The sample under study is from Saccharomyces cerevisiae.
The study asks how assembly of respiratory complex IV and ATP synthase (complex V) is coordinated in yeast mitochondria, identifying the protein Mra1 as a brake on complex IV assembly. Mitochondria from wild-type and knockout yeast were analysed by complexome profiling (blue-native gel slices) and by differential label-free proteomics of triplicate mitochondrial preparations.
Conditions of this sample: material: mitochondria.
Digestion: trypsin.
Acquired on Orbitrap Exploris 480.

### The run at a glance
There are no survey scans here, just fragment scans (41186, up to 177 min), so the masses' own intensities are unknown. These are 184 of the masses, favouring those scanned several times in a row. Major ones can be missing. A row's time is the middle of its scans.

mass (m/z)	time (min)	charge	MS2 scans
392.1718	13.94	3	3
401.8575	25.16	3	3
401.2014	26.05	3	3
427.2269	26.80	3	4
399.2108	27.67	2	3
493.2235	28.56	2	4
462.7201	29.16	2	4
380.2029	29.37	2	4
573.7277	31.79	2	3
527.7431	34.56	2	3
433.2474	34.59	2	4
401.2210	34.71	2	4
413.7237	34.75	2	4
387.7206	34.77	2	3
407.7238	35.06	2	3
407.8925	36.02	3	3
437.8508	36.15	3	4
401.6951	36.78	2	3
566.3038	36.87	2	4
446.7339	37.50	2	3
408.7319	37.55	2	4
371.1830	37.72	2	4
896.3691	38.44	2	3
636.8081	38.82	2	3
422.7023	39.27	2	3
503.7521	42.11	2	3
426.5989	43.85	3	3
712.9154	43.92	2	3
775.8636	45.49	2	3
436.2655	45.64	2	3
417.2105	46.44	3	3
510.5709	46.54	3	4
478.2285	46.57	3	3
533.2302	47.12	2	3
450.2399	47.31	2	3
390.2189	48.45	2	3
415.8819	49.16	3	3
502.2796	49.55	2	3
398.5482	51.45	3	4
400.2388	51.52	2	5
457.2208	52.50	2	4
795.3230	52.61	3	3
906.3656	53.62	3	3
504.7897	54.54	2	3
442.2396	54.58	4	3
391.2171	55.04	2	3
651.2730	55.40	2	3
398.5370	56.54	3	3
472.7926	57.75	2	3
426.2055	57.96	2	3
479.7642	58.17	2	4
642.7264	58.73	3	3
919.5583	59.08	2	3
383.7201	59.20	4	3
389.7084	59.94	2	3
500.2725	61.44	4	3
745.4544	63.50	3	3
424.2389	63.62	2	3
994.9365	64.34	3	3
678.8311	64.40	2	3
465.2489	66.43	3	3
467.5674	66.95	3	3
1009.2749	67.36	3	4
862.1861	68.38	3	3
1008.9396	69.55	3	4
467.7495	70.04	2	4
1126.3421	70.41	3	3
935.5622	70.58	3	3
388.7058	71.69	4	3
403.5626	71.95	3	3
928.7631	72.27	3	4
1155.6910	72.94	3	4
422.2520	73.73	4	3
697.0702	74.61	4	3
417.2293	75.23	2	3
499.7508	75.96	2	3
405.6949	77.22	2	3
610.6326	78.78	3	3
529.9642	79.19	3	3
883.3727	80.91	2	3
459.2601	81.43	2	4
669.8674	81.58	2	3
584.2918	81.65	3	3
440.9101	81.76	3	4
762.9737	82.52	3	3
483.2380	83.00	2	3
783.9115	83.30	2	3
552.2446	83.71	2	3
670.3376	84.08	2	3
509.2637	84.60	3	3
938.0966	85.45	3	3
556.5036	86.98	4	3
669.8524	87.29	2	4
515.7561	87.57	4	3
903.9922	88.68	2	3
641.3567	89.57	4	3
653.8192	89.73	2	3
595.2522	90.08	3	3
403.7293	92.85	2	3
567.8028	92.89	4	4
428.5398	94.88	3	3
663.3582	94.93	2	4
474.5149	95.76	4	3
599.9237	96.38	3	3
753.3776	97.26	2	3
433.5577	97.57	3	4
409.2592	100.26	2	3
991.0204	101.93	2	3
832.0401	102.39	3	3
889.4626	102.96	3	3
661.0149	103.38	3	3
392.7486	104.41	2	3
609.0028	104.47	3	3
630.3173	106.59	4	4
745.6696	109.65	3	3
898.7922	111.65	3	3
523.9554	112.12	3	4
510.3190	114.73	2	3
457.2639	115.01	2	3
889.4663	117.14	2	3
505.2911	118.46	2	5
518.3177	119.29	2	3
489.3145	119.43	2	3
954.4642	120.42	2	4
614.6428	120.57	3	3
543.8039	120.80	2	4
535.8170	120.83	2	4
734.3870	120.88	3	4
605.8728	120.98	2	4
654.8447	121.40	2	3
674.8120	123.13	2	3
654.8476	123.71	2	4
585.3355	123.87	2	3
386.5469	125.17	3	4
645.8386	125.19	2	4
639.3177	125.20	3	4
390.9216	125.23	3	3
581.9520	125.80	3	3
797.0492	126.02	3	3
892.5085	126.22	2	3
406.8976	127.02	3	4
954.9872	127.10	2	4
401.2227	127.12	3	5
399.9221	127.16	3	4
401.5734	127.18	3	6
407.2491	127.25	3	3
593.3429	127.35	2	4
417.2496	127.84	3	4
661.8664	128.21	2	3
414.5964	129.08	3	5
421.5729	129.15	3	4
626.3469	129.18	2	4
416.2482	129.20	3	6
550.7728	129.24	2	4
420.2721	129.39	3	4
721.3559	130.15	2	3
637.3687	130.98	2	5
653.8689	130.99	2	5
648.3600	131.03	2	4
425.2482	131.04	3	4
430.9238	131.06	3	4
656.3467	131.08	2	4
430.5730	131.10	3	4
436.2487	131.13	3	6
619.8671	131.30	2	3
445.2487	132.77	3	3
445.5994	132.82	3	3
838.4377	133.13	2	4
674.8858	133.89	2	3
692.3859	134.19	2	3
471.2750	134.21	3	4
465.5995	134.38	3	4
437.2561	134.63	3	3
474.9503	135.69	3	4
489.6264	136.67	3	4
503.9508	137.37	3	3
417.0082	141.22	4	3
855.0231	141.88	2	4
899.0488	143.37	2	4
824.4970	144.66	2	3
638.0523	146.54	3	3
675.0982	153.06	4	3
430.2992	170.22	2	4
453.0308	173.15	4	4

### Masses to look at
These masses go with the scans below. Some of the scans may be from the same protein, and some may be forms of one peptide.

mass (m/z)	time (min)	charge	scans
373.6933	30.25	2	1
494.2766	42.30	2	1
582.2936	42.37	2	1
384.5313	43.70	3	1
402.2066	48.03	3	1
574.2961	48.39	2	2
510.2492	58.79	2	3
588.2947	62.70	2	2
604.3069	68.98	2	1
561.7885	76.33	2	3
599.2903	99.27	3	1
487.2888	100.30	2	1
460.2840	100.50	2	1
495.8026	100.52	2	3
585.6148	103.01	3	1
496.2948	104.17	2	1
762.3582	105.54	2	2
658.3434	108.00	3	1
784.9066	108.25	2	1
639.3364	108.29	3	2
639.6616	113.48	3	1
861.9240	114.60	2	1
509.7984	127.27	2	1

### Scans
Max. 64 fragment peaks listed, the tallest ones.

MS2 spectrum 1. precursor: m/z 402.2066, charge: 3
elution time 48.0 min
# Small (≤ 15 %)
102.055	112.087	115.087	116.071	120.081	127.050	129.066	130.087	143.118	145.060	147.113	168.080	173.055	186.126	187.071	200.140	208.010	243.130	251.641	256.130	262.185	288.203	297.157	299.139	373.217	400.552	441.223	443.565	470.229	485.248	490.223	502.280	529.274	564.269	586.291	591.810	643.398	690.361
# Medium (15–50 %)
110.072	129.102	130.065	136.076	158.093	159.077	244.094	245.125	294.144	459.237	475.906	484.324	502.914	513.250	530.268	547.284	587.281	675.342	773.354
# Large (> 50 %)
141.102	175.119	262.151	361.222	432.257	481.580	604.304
Interpreted peaks:
y1 +R 175.119
y2 +S 262.151
y3 +V 361.222
y4 +A 432.257
y5 +D 547.284
y6 +G 604.304
y7 +A 675.342
b1 +[Carbamidomethyl]-K 186.126
b3 +SW 459.237
b4 +A 530.268
b7 +AGD 773.354
y1-NH3 158.093
y2-NH3 245.125
y5-H2O 529.274
y6-H2O 586.291
y6-NH3 587.281
y6-NH3^2+ 294.144
b2-NH3 256.130
b3-H2O 441.223
b4-NH3 513.250
a4 502.280
AG internal 129.066
GD-CO internal 145.060
DA-CO internal 159.077
GD internal 173.055
DA internal 187.071
AGD internal 244.094
imm(R-NH3) 112.087
Top candidate: [Carbamidomethyl]-KSWAAGDAVSR (75%); K[Carbamidomethyl]SWAAGDAVSR (15%)
The fragments leave the site open.

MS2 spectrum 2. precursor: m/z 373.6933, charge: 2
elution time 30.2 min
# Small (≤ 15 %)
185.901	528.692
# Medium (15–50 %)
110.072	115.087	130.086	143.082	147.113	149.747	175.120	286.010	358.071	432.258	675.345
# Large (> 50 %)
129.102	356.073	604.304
Interpreted peaks:
y1 +R 175.120
y4 +AVS 432.258
y6 +GD 604.304
y7 +A 675.345
b2 +AA 143.082
a2 115.087
Top candidate: AAGDAVSR (99%)

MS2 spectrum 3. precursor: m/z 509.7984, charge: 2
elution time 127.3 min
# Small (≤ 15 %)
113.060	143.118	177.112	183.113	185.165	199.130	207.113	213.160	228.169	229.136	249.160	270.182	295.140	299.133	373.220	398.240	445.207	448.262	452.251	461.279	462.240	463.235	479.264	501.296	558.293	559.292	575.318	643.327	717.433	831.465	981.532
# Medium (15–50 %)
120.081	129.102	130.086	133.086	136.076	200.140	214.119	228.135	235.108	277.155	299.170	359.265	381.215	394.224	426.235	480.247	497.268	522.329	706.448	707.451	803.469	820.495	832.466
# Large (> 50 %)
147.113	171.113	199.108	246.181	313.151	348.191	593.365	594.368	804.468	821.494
Interpreted peaks:
y1 +K 147.113
y2 +V 246.181
y3 +L 359.265
y4 +Y 522.329
y5 +A 593.365
y6 +L 706.448
y7 +N 820.495
b2 +[Formyl]-AV 199.108
b3 +N 313.151
b4 +L 426.235
b5 +A 497.268
y1-H2O 129.102
y1-NH3 130.086
y2-H2O 228.169
y7-NH3 803.469
b3-H2O 295.140
b5-H2O 479.264
b5-NH3 480.247
a2 171.113
a4 398.240
LV-CO internal 185.165
NL-CO internal 200.140
AY-CO internal 207.113
LV internal 213.160
VN internal 214.119
NL internal 228.135
AY internal 235.108
YL-CO internal 249.160
YL internal 277.155
NLA internal 299.170
LAY internal 348.191
LAYL internal 461.279
imm(Y) 136.076
Top candidate: [Formyl]-AVNLAYLVK (85%)

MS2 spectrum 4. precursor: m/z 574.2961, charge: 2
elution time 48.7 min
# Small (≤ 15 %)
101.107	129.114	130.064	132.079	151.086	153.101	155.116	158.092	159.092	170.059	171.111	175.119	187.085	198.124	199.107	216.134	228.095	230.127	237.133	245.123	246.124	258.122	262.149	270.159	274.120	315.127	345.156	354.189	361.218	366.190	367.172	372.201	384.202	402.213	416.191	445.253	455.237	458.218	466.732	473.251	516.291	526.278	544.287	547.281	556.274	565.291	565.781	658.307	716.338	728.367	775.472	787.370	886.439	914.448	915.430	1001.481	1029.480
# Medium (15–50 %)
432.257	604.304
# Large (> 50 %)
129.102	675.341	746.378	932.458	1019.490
Compared with scan 2, the neutral mass is about 401.21 Da heavier. Shared peaks include that scan's y1, y4, y6 and y7. Moved by the same mass: scan 2's b2 to 544.287 (b5 here).
Interpreted peaks:
y1 +R 175.119
y2 +S 262.149
y3 +V 361.218
y4 +A 432.257
y5 +D 547.281
y6 +G 604.304
y7 +A 675.341
y8 +A 746.378
y9 +W 932.458
y9^2+ 466.732
y10 +S 1019.490
b2 +KS 216.134
b3 +W 402.213
b4 +A 473.251
b5 +A 544.287
b7 +GD 716.338
b8 +A 787.370
b9 +V 886.439
y1-NH3 158.092
y2-NH3 245.123
y8-H2O 728.367
y9-H2O 914.448
y9-NH3 915.430
y9-NH3^2+ 458.218
y10-H2O 1001.481
b2-H2O 198.124
b2-NH3 199.107
b3-H2O 384.202
b4-H2O 455.237
b5-H2O 526.278
a1 101.107
a4 445.253
a5 516.291
prec-H2O^2+ 565.291
prec-NH3^2+ 565.781
AV internal 171.111
WA-CO internal 230.127
SW-CO internal 246.124
WA internal 258.122
SW internal 274.120
SWA internal 345.156
SWAA internal 416.191
imm(R) 129.114
imm(W) 159.092
Top candidate: KSWAAGDAVSR (99%)

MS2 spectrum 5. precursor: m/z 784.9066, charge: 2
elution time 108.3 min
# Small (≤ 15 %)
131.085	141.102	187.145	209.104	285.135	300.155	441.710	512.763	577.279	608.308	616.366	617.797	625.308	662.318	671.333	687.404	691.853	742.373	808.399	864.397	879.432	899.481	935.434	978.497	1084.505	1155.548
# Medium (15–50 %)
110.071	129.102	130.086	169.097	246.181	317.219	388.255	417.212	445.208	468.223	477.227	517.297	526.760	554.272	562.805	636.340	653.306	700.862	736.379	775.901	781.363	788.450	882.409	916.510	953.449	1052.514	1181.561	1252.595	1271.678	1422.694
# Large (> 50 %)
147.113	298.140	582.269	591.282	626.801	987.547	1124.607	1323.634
Interpreted peaks:
y1 +K 147.113
y2 +V 246.181
y3 +A 317.219
y4 +A 388.255
y5 +E 517.297
y6 +V 616.366
y7 +A 687.404
y8 +T 788.450
y9 +Q 916.510
y10 +A 987.547
y11 +H 1124.607
y11^2+ 562.805
y12 +F 1271.678
y12^2+ 636.340
y13^2+ +E 700.862
y14^2+ +A 736.379
b2 +PA 169.097
b3 +E 298.140
b4 +F 445.208
b5 +H 582.269
b6 +A 653.306
b7 +Q 781.363
b8 +T 882.409
b8^2+ 441.710
b9 +A 953.449
b9^2+ 477.227
b10 +V 1052.514
b10^2+ 526.760
b11 +E 1181.561
b11^2+ 591.282
b12 +A 1252.595
b12^2+ 626.801
b13 +A 1323.634
b13^2+ 662.318
b14 +V 1422.694
y1-H2O 129.102
y1-NH3 130.086
y9-NH3 899.481
y13-H2O^2+ 691.853
b8-H2O 864.397
b9-H2O 935.434
b9-H2O^2+ 468.223
b12-H2O^2+ 617.797
a2 141.102
a4 417.212
a5 554.272
a6 625.308
prec-H2O^2+ 775.901
HA internal 209.104
FH internal 285.135
AVE internal 300.155
imm(H) 110.071
Top candidate: PAEFHAQTAVEAAVK (99%)

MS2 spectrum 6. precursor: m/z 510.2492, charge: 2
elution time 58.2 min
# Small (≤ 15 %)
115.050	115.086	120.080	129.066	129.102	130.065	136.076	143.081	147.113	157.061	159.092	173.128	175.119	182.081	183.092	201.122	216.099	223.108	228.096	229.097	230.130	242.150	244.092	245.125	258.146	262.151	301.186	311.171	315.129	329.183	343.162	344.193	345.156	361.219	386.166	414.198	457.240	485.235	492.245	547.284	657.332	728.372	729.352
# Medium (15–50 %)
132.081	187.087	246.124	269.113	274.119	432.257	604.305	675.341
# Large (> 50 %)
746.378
Relative to scan 4, the neutral mass is about 128.09 Da lighter. The peaks in common include scan 4's y1, y2, y3, y4, y5, y6, y7 and y8. Shifted by that mass: that scan's b3 to 274.119 (b2 here), b4 to 345.156 (b3 here).
Interpreted peaks:
y1 +R 175.119
y2 +S 262.151
y3 +V 361.219
y4 +A 432.257
y5 +D 547.284
y6 +G 604.305
y7 +A 675.341
y8 +A 746.378
b2 +SW 274.119
b3 +A 345.156
y2-NH3 245.125
y3-NH3 344.193
y7-H2O 657.332
y8-H2O 728.372
y8-NH3 729.352
a2 246.124
AA-CO internal 115.086
AG internal 129.066
AA internal 143.081
AGD internal 244.092
AVS internal 258.146
AAGD internal 315.129
GDAV internal 343.162
imm(W) 159.092
Top candidate: SWAAGDAVSR (99%)

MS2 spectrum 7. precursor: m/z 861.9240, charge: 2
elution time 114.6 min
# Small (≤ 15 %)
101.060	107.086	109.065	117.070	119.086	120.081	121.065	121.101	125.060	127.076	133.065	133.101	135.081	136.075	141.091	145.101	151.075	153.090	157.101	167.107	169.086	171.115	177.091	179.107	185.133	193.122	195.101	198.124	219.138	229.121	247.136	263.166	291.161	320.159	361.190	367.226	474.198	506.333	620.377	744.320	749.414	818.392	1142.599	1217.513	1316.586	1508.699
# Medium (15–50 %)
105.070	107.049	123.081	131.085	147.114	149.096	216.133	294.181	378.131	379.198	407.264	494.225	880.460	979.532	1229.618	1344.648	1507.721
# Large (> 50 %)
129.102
Interpreted peaks:
y1 +K 147.114
y2 +F 294.181
y3 +L 407.264
y4 +V 506.333
y5 +N 620.377
y6 +E 749.414
y7 +M 880.460
y8 +V 979.532
y9 +Y 1142.599
y10 +S 1229.618
y11 +D 1344.648
y12 +Y 1507.721
b2 +SK 216.133
b3 +Y 379.198
b4 +D 494.225
b6 +SY 744.320
b10 1217.513
b11 +V 1316.586
y1-H2O 129.102
b2-H2O 198.124
b3-H2O 361.190
VMEN internal 474.198
imm(F) 120.081
imm(Y) 136.075
Top candidate: SKYDSYVMENVLFK (99%)

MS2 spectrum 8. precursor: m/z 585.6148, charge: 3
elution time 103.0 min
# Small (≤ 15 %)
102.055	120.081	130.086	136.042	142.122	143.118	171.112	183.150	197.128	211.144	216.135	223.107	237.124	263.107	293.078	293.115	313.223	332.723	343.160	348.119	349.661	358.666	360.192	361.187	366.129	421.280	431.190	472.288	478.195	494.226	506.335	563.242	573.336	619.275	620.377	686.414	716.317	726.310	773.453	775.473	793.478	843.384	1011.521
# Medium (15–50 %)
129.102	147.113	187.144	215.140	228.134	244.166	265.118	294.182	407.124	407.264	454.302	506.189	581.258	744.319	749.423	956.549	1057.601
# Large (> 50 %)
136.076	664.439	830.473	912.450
Compared with scan 7, the neutral mass is about 31.99 Da heavier. Shared peaks include scan 7's b4, b6, y1, y2, y3, y4, y5 and y6. Shifted by that mass: scan 7's y7 to 912.450, y8 to 1011.521.
Interpreted peaks:
y1 +K 147.113
y2 +F 294.182
y3 +L 407.264
y4 +V 506.335
y5 +N 620.377
y6 +E 749.423
y7 +M[Dioxidation] 912.450
y8 +V 1011.521
b2 +SK 216.135
b4 +YD 494.226
b5 +S 581.258
b6 +Y 744.319
b7 +V 843.384
y1-H2O 129.102
y1-NH3 130.086
b3-H2O 361.187
b5-H2O 563.242
b6-H2O 726.310
ENV internal 343.160
YDS-H2O internal 348.119
YDS internal 366.129
M[Dioxidation]EN internal 407.124
VM[Dioxidation]EN internal 506.189
imm(E) 102.055
imm(F) 120.081
imm(Y) 136.076
Top candidate: SKYDSYVM[Dioxidation]ENVLFK (90%)

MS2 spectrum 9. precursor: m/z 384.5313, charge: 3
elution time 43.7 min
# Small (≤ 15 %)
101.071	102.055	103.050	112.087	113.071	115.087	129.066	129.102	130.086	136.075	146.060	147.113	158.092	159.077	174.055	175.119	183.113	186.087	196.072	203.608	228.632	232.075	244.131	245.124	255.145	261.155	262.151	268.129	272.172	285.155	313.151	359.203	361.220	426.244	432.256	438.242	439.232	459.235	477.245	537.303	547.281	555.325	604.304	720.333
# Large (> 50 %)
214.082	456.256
Interpreted peaks:
y1 +R 175.119
y2 +S 262.151
y3 +V 361.220
y4 +A 432.256
y5 +D 547.281
y6 +G 604.304
b3^2+ +KSW[Trp->Kynurenin] 203.608
b4 +A 477.245
b7 +AGD 720.333
y1-NH3 158.092
y2-NH3 245.124
b4-H2O 459.235
imm(R-NH3) 112.087
Top candidate: KSW[Trp->Kynurenin]AAGDAVSR (40%)

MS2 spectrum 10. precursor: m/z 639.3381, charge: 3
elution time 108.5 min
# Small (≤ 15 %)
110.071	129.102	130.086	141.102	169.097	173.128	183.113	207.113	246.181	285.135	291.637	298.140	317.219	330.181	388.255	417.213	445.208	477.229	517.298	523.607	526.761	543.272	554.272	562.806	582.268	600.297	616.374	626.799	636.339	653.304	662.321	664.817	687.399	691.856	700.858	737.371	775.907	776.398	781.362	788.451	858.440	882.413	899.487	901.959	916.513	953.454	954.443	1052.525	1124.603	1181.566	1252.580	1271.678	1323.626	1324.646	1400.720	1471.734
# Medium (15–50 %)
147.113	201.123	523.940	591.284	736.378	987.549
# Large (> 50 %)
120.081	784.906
Relative to scan 5, the neutral mass is about 347.19 Da heavier. The peaks in common include scan 5's y9, y10, y11, y11^2+, y12, y12^2+, y13^2+ and y14^2+.
Interpreted peaks:
y1 +K 147.113
y2 +V 246.181
y3 +A 317.219
y4 +A 388.255
y5 +E 517.298
y6 +V 616.374
y7 +A 687.399
y8 +T 788.451
y9 +Q 916.513
y10 +A 987.549
y11 +H 1124.603
y11^2+ 562.806
y12 +F 1271.678
y12^2+ 636.339
y13 +E 1400.720
y13^2+ 700.858
y14 +A 1471.734
y14^2+ 736.378
y15^2+ +P 784.906
y15^3+ 523.607
y16^2+ +F 858.440
y17^2+ +S 901.959
b2 +IS 201.123
y1-H2O 129.102
y1-NH3 130.086
y9-NH3 899.487
y13-H2O^2+ 691.856
y15-H2O^2+ 775.907
y15-NH3^2+ 776.398
b2-H2O 183.113
b3-H2O 330.181
a2 173.128
PA-CO internal 141.102
PA internal 169.097
FH internal 285.135
PAE internal 298.140
FPAE internal 445.208
PAEFH internal 582.268
PAEFHA internal 653.304
imm(H) 110.071
imm(F) 120.081
y15^3+ M+1 523.940
Top candidate: ISFPAEFHAQTAVEAAVK (99%)

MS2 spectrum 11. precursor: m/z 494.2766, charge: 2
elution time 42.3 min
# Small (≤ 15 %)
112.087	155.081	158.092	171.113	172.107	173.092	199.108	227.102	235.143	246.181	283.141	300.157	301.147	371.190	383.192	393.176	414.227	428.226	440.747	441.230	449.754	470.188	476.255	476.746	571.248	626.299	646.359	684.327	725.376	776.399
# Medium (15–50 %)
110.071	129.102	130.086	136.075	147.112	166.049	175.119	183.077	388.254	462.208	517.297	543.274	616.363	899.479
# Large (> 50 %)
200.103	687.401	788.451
Against scan 5, this peptide measures about 581.26 Da lighter. Shared peaks include that scan's y1, y2, y4, y5, y6, y7 and y8. Moved by the same mass: that scan's b7 to 200.103 (b2 here), b8 to 301.147 (b3 here).
Interpreted peaks:
y1 +K 147.112
y2 +V 246.181
y4 +AA 388.254
y5 +E 517.297
y6 +V 616.363
y7 +A 687.401
y8 +T 788.451
b2 +AQ 200.103
b3 +T 301.147
y1-H2O 129.102
y1-NH3 130.086
y9-NH3 899.479
y9-H2O^2+ 449.754
b2-NH3 183.077
b3-H2O 283.141
a2 172.107
TA-H2O internal 155.081
AV internal 171.113
TA internal 173.092
AVE internal 300.157
AVEA internal 371.190
Top candidate: AQTAVEAAVK (99%)

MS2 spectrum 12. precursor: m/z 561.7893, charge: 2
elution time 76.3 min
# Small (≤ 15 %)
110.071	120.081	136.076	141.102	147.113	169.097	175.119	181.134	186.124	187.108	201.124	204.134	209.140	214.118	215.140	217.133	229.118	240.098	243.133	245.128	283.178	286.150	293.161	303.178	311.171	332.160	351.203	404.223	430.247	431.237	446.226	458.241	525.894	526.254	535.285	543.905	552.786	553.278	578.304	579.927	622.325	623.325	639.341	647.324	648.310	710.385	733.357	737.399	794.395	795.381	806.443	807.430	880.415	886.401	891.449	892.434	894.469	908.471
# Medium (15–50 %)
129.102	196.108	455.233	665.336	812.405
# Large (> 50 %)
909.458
Interpreted peaks:
y1 +R 175.119
y2 +Q 303.178
y3 +Q 431.237
y4 +F 578.304
y5 +S 665.336
y6 +F 812.405
y7 +P 909.458
y7^2+ 455.233
b2 +[Formyl]-GK 214.118
b3 +P 311.171
b4 +F 458.241
y2-NH3 286.150
y5-H2O 647.324
y5-NH3 648.310
y6-H2O 794.395
y6-NH3 795.381
y7-H2O 891.449
y7-NH3 892.434
y7-H2O^2+ 446.226
b2-H2O 196.108
b3-H2O 293.161
a2 186.124
a3 283.178
a4 430.247
prec-H2O^2+ 552.786
prec-NH3^2+ 553.278
PF-CO internal 217.133
PF internal 245.128
PFS internal 332.160
imm(F) 120.081
Top candidate: [Formyl]-GKPFSFQQR (80%); GK[Formyl]PFSFQQR (10%)
The fragments leave the site open.

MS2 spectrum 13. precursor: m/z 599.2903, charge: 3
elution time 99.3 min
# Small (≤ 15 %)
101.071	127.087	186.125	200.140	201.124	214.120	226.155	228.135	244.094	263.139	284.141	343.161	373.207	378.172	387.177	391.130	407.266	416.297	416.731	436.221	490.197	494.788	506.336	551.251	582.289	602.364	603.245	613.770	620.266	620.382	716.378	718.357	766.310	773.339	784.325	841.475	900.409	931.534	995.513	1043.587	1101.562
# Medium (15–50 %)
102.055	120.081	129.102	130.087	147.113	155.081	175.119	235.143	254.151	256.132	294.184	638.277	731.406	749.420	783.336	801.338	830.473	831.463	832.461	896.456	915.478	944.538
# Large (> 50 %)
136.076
Interpreted peaks:
y1 +K 147.113
y2 +F 294.184
y3 +L 407.266
y4 +V 506.336
y5 +N 620.382
y6 +E 749.420
y7 +M[Oxidation] 896.456
y8 +V 995.513
b3 +SK[Carbamidomethyl]Y 436.221
b4 +D 551.251
b5 +S 638.277
b6 +Y 801.338
b7 +V 900.409
y1-H2O 129.102
y1-NH3 130.087
y6-H2O 731.406
y7-CH4SO 832.461
b2-NH3 256.132
b5-H2O 620.266
b6-H2O 783.336
b6-NH3 784.325
NV-CO internal 186.125
NV internal 214.120
YV-CO internal 235.143
EN internal 244.094
YV internal 263.139
ENV internal 343.161
M[Oxidation]EN internal 391.130
VM[Oxidation]EN internal 490.197
imm(E) 102.055
imm(F) 120.081
imm(Y) 136.076
Top candidate: SK[Carbamidomethyl]YDSYVM[Oxidation]ENVLFK (45%); [Carbamidomethyl]-SKYDSYVM[Oxidation]ENVLFK (30%)
The fragments leave the site open.

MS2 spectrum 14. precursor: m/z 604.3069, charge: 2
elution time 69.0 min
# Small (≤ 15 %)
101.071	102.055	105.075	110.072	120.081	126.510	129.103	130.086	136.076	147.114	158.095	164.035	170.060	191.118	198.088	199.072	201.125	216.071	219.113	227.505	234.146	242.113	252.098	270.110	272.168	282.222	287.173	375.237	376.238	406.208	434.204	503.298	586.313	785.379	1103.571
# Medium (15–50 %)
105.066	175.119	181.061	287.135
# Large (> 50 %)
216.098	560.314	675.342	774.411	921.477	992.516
Interpreted peaks:
y1 +R 175.119
y3 +SL 375.237
y4 +Q 503.298
y5 +G 560.314
y6 +D 675.342
y7 +V 774.411
y8 +F 921.477
y9 +A 992.516
b2 +SQ 216.098
b3 +A 287.135
b4 +F 434.204
y1-NH3 158.095
b2-H2O 198.088
b2-NH3 199.072
b3-NH3 270.110
a4 406.208
AF-CO internal 191.118
SL internal 201.125
AF internal 219.113
imm(Q) 101.071
imm(F) 120.081
Top candidate: SQAFVDGQSLR (99%)

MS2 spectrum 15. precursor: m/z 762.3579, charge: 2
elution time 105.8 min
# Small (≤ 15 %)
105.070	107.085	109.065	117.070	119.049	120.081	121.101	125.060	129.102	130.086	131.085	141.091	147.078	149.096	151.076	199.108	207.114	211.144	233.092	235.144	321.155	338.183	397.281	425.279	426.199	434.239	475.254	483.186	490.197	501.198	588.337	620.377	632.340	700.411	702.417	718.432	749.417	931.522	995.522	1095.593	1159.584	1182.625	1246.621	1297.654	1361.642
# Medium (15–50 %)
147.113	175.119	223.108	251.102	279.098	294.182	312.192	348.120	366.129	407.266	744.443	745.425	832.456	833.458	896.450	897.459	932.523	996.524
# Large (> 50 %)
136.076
Compared with scan 7, this peptide measures about 199.13 Da lighter. The peaks in common include that scan's y1, y2, y3, y5 and y6.
Interpreted peaks:
y1 +K 147.113
y2 +F 294.182
y3 +L 407.266
y5 +NV 620.377
y6 +E 749.417
y7 +M[Oxidation] 896.450
y8 +V 995.522
b2 +YD 279.098
b3 +S 366.129
y1-H2O 129.102
y1-NH3 130.086
y7-CH4SO 832.456
y8-CH4SO 931.522
b3-H2O 348.120
a2 251.102
VM[Oxidation]EN internal 490.197
imm(F) 120.081
imm(Y) 136.076
y7-CH4SO M+1 833.458
Top candidate: YDSYVM[Oxidation]ENVLFK (99%)

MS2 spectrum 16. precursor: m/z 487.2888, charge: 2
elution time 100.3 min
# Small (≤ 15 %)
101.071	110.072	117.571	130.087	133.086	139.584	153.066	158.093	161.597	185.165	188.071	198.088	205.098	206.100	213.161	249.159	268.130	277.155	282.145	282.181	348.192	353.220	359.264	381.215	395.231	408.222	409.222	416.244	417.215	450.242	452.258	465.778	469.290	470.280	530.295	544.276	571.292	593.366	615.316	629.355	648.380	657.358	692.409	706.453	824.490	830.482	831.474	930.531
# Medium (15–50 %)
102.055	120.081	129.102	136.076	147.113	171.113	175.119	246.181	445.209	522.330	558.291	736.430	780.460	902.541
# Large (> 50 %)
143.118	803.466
Compared with scan 3, the neutral mass is about 45.02 Da lighter. The peaks in common include that scan's y1, y2, y3, y4, y5 and y6. Moved by the same mass: that scan's b3 to 268.130, b4 to 381.215, b5 to 452.258.
Interpreted peaks:
y1 +K 147.113
y2 +V 246.181
y3 +L 359.264
y4 +Y 522.330
y5 +A 593.366
y6 +L 706.453
y7 +N[Ammonia-loss] 803.466
y8 +V 902.541
b2 +AV 171.113
b3 +N[Ammonia-loss] 268.130
b4 +L 381.215
b5 +A 452.258
b6 +Y 615.316
y1-H2O 129.102
y1-NH3 130.087
a2 143.118
a4 353.220
LV-CO internal 185.165
LV internal 213.161
YL-CO internal 249.159
YL internal 277.155
N[Ammonia-loss]LA internal 282.145
LAY internal 348.192
N[Ammonia-loss]LAY internal 445.209
imm(Y) 136.076
Top candidate: AVN[Ammonia-loss]LAYLVK (90%)

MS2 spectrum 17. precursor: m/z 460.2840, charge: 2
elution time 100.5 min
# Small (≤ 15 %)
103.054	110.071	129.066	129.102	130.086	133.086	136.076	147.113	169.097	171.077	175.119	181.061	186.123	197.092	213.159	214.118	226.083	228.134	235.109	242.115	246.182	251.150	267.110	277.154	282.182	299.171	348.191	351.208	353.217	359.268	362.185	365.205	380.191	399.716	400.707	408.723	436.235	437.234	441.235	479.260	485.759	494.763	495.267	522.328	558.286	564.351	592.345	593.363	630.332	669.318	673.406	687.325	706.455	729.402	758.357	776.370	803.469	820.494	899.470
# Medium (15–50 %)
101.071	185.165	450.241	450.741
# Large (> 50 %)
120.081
Relative to scan 16, the neutral mass is about 54.01 Da lighter. Shared peaks include that scan's y1, y2, y3, y4, y5 and y6. Moved by the same mass: that scan's b3 to 214.118 (b2 here).
Interpreted peaks:
y1 +K 147.113
y2 +V 246.182
y3 +L 359.268
y4 +Y 522.328
y5 +A 593.363
y6 +L 706.455
y7 +N 820.494
b2 +VN 214.118
y1-H2O 129.102
y1-NH3 130.086
y7-NH3 803.469
b2-NH3 197.092
a2 186.123
imm(Y) 136.076
Top candidate: VNLAYLVK (99%)

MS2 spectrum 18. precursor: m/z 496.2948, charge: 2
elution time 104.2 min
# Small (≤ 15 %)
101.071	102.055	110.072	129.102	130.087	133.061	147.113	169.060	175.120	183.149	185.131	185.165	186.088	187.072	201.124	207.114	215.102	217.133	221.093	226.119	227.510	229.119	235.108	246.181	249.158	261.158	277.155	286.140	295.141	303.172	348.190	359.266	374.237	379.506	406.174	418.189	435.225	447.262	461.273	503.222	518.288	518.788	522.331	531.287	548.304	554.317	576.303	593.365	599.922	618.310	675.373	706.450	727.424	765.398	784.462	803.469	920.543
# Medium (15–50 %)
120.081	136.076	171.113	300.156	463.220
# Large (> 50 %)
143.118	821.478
Against scan 16, the neutral mass is about 18.01 Da heavier. Recurring here: that scan's b2, y1, y2, y3, y4, y5 and y6. Shifted by that mass: scan 16's b3 to 286.140, y7 to 821.478, y8 to 920.543.
Interpreted peaks:
y1 +K 147.113
y2 +V 246.181
y3 +L 359.266
y4 +Y 522.331
y5 +A 593.365
y6 +L 706.450
y7 +N[Deamidated] 821.478
y8 +V 920.543
b2 +AV 171.113
b3 +N[Deamidated] 286.140
y1-H2O 129.102
y1-NH3 130.087
a2 143.118
N[Deamidated]L-CO internal 201.124
AY-CO internal 207.114
VN[Deamidated] internal 215.102
N[Deamidated]L internal 229.119
AY internal 235.108
YL-CO internal 249.158
YL internal 277.155
N[Deamidated]LA internal 300.156
LAY internal 348.190
AYLV internal 447.262
LAYL internal 461.273
N[Deamidated]LAY internal 463.220
imm(Y) 136.076
Top candidate: AVN[Deamidated]LAYLVK (99%)

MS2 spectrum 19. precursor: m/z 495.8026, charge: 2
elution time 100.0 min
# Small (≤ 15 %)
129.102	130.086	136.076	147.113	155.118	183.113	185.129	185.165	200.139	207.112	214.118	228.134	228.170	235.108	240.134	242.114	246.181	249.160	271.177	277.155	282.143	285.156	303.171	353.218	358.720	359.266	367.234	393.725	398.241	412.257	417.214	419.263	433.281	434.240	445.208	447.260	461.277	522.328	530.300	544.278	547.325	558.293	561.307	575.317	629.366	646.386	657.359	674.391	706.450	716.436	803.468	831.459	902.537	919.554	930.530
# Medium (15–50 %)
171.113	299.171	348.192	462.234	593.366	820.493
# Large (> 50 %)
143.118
Relative to scan 18, the neutral mass is about 0.98 Da lighter. Recurring here: scan 18's b2, y1, y2, y3, y4, y5 and y6. Moved by the same mass: scan 18's b3 to 285.156, y7 to 820.493, y8 to 919.554.
Interpreted peaks:
y1 +K 147.113
y2 +V 246.181
y3 +L 359.266
y4 +Y 522.328
y5 +A 593.366
y6 +L 706.450
y7 +N 820.493
y8 +V 919.554
b2 +AV 171.113
b3 +N 285.156
b4 +L 398.241
y1-H2O 129.102
y1-NH3 130.086
y2-H2O 228.170
y7-NH3 803.468
y8-NH3 902.537
a2 143.118
LA internal 185.129
NL-CO internal 200.139
AY-CO internal 207.112
VN internal 214.118
NL internal 228.134
AY internal 235.108
YL-CO internal 249.160
YL internal 277.155
NLA internal 299.171
LAY internal 348.192
AYLV internal 447.260
LAYL internal 461.277
NLAY internal 462.234
imm(Y) 136.076
Top candidate: AVNLAYLVK (99%)

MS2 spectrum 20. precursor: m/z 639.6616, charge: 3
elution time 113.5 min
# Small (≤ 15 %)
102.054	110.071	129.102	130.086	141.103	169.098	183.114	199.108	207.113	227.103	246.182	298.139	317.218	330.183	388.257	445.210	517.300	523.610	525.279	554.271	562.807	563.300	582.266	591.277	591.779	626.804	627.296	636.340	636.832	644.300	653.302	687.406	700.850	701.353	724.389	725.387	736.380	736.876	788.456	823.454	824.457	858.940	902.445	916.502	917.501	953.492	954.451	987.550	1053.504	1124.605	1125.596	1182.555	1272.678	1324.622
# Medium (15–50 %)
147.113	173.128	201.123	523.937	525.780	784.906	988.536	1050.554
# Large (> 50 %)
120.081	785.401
Compared with scan 10, this peptide measures about 0.97 Da heavier. The peaks in common include scan 10's b2, y1, y2, y3, y4, y5, y7 and y8. Moved by the same mass, divided by the ion's charge: scan 10's y9 to 917.501, y10 to 988.536, y11 to 1125.596, y11^2+ to 563.300, y12^2+ to 636.832.
Interpreted peaks:
y1 +K 147.113
y2 +V 246.182
y3 +A 317.218
y4 +A 388.257
y5 +E 517.300
y7 +AV 687.406
y8 +T 788.456
y9 +Q[Deamidated] 917.501
y10 +A 988.536
y11 +H 1125.596
y11^2+ 563.300
y12 +F 1272.678
y12^2+ 636.832
y13^2+ +E 701.353
y14^2+ +A 736.876
y15^2+ +P 785.401
y15^3+ 523.937
y16^2+ +F 858.940
y17^2+ +S 902.445
b2 +IS 201.123
b13^2+ 700.850
y1-H2O 129.102
y1-NH3 130.086
b2-H2O 183.114
b3-H2O 330.183
a2 173.128
PA-CO internal 141.103
PA internal 169.098
PAE internal 298.139
FPAE internal 445.210
PAEFH internal 582.266
PAEFHA internal 653.302
imm(E) 102.054
imm(H) 110.071
imm(F) 120.081
Top candidate: ISFPAEFHAQ[Deamidated]TAVEAAVK (98%)

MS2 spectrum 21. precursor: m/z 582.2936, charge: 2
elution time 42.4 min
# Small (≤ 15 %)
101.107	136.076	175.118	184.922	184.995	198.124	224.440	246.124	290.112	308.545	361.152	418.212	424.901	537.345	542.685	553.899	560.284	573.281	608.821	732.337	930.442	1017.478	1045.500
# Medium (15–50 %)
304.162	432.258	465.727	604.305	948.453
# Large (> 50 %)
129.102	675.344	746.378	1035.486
Relative to scan 4, the neutral mass is about 15.99 Da heavier. Shared peaks include that scan's y1, y4, y6, y7 and y8. Shifted by that mass: scan 4's b3 to 418.212, b5 to 560.284, b7 to 732.337, y9 to 948.453, y10 to 1035.486.
Interpreted peaks:
y1 +R 175.118
y4 +AVS 432.258
y6 +GD 604.305
y7 +A 675.344
y8 +A 746.378
y9 +W[Oxidation] 948.453
y10 +S 1035.486
b3 +KSW[Oxidation] 418.212
b5 +AA 560.284
b7 +GD 732.337
y9-H2O 930.442
y9-H2O^2+ 465.727
y10-H2O 1017.478
b2-H2O 198.124
a1 101.107
SW[Oxidation] internal 290.112
SW[Oxidation]A internal 361.152
Top candidate: KSW[Oxidation]AAGDAVSR (90%)

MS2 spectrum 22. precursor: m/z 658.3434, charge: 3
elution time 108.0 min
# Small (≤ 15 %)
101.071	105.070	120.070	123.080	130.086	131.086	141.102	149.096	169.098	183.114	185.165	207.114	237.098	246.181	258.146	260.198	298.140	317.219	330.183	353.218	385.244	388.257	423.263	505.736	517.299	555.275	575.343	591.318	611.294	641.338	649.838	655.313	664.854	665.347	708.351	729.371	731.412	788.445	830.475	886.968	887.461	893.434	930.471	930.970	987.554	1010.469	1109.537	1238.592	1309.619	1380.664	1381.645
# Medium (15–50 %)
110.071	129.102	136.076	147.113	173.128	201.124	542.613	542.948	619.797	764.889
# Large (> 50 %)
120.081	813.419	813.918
Relative to scan 10, this peptide measures about 57.02 Da heavier. Shared peaks include scan 10's b2, y1, y2, y3, y4, y5, y8 and y10. Shifted by that mass, divided by the ion's charge: that scan's y11^2+ to 591.318, y12^2+ to 664.854, y13^2+ to 729.371, y14^2+ to 764.889, y15^2+ to 813.419.
Interpreted peaks:
y1 +K 147.113
y2 +V 246.181
y3 +A 317.219
y4 +A 388.257
y5 +E 517.299
y8 +TAV 788.445
y10 +AQ 987.554
y11^2+ +H[Carbamidomethyl] 591.318
y12^2+ +F 664.854
y13^2+ +E 729.371
y14^2+ +A 764.889
y15^2+ +P 813.419
y15^3+ 542.613
y17^2+ +SF 930.471
b2 +IS 201.124
y1-H2O 129.102
y1-NH3 130.086
b2-H2O 183.114
b3-H2O 330.183
a2 173.128
PA-CO internal 141.102
PA internal 169.098
PAE internal 298.140
imm(Q) 101.071
imm(H) 110.071
imm(F) 120.081
y15^3+ M+1 542.948
y15^2+ M+1 813.918
Top candidate: ISFPAEFH[Carbamidomethyl]AQTAVEAAVK (90%)

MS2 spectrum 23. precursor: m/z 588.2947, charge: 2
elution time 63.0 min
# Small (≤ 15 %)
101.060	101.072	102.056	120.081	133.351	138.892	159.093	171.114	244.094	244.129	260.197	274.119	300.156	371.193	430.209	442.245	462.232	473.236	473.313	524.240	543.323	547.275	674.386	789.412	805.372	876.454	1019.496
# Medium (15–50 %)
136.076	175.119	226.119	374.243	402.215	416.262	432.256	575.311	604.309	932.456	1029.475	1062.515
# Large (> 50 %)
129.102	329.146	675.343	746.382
Compared with scan 4, this peptide measures about 28.00 Da heavier. The peaks in common include that scan's y1, y4, y5, y6, y7, y8, y9 and y10. Shifted by that mass: scan 4's b2 to 244.129, b3 to 430.209.
Interpreted peaks:
y1 +R 175.119
y4 +AVS 432.256
y5 +D 547.275
y6 +G 604.309
y7 +A 675.343
y8 +A 746.382
y9 +W 932.456
y10 +S 1019.496
b2 +K[Formyl]S 244.129
b3 +W 430.209
b2-H2O 226.119
a1 129.102
a3 402.215
AV internal 171.114
AGD internal 244.094
SW internal 274.119
imm(W) 159.093
Top candidate: K[Formyl]SWAAGDAVSR (60%); [Formyl]-KSWAAGDAVSR (25%); KS[Formyl]WAAGDAVSR (5%)
The fragments leave the site open.

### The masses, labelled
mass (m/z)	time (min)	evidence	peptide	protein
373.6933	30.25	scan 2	AAGDAVSR	PDH1
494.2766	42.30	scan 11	AQTAVEAAVK	PDH1
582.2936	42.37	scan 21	KSW[Oxidation]AAGDAVSR	PDH1
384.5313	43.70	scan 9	KSW[Trp->Kynurenin]AAGDAVSR (only a guess)	PDH1, if the peptide is right
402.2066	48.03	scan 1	[Carbamidomethyl]-KSWAAGDAVSR (site uncertain)	PDH1
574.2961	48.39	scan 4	KSWAAGDAVSR	PDH1
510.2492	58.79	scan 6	SWAAGDAVSR	PDH1
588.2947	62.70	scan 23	K[Formyl]SWAAGDAVSR (site uncertain)	PDH1
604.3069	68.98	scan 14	SQAFVDGQSLR	PDH1
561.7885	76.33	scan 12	[Formyl]-GKPFSFQQR (site uncertain)	PDH1
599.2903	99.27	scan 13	SK[Carbamidomethyl]YDSYVM[Oxidation]ENVLFK (only a guess)	PDH1, if the peptide is right
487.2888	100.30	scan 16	AVN[Ammonia-loss]LAYLVK	PDH1
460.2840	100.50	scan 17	VNLAYLVK	PDH1
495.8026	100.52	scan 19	AVNLAYLVK	PDH1
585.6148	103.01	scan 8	SKYDSYVM[Dioxidation]ENVLFK	PDH1
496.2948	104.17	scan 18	AVN[Deamidated]LAYLVK	PDH1
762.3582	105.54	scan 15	YDSYVM[Oxidation]ENVLFK	PDH1
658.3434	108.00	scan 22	ISFPAEFH[Carbamidomethyl]AQTAVEAAVK	PDH1
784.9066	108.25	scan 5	PAEFHAQTAVEAAVK	PDH1
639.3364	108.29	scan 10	ISFPAEFHAQTAVEAAVK	PDH1
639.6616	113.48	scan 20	ISFPAEFHAQ[Deamidated]TAVEAAVK	PDH1
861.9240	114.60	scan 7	SKYDSYVMENVLFK	PDH1
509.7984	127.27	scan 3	[Formyl]-AVNLAYLVK	PDH1

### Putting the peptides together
- Scans 1, 2, 3, 4, 5, 6, 7, 8, 10, 11, 12, 14, 15, 16, 17, 18, 19, 20, 21, 22 and 23: 12 peptides of Probable 2-methylcitrate dehydratase (PDH1, Q12428). These scans cover residues 227-237, 249-268 and 293-333 of its 516 residues. Scans 9 and 13 may belong here too.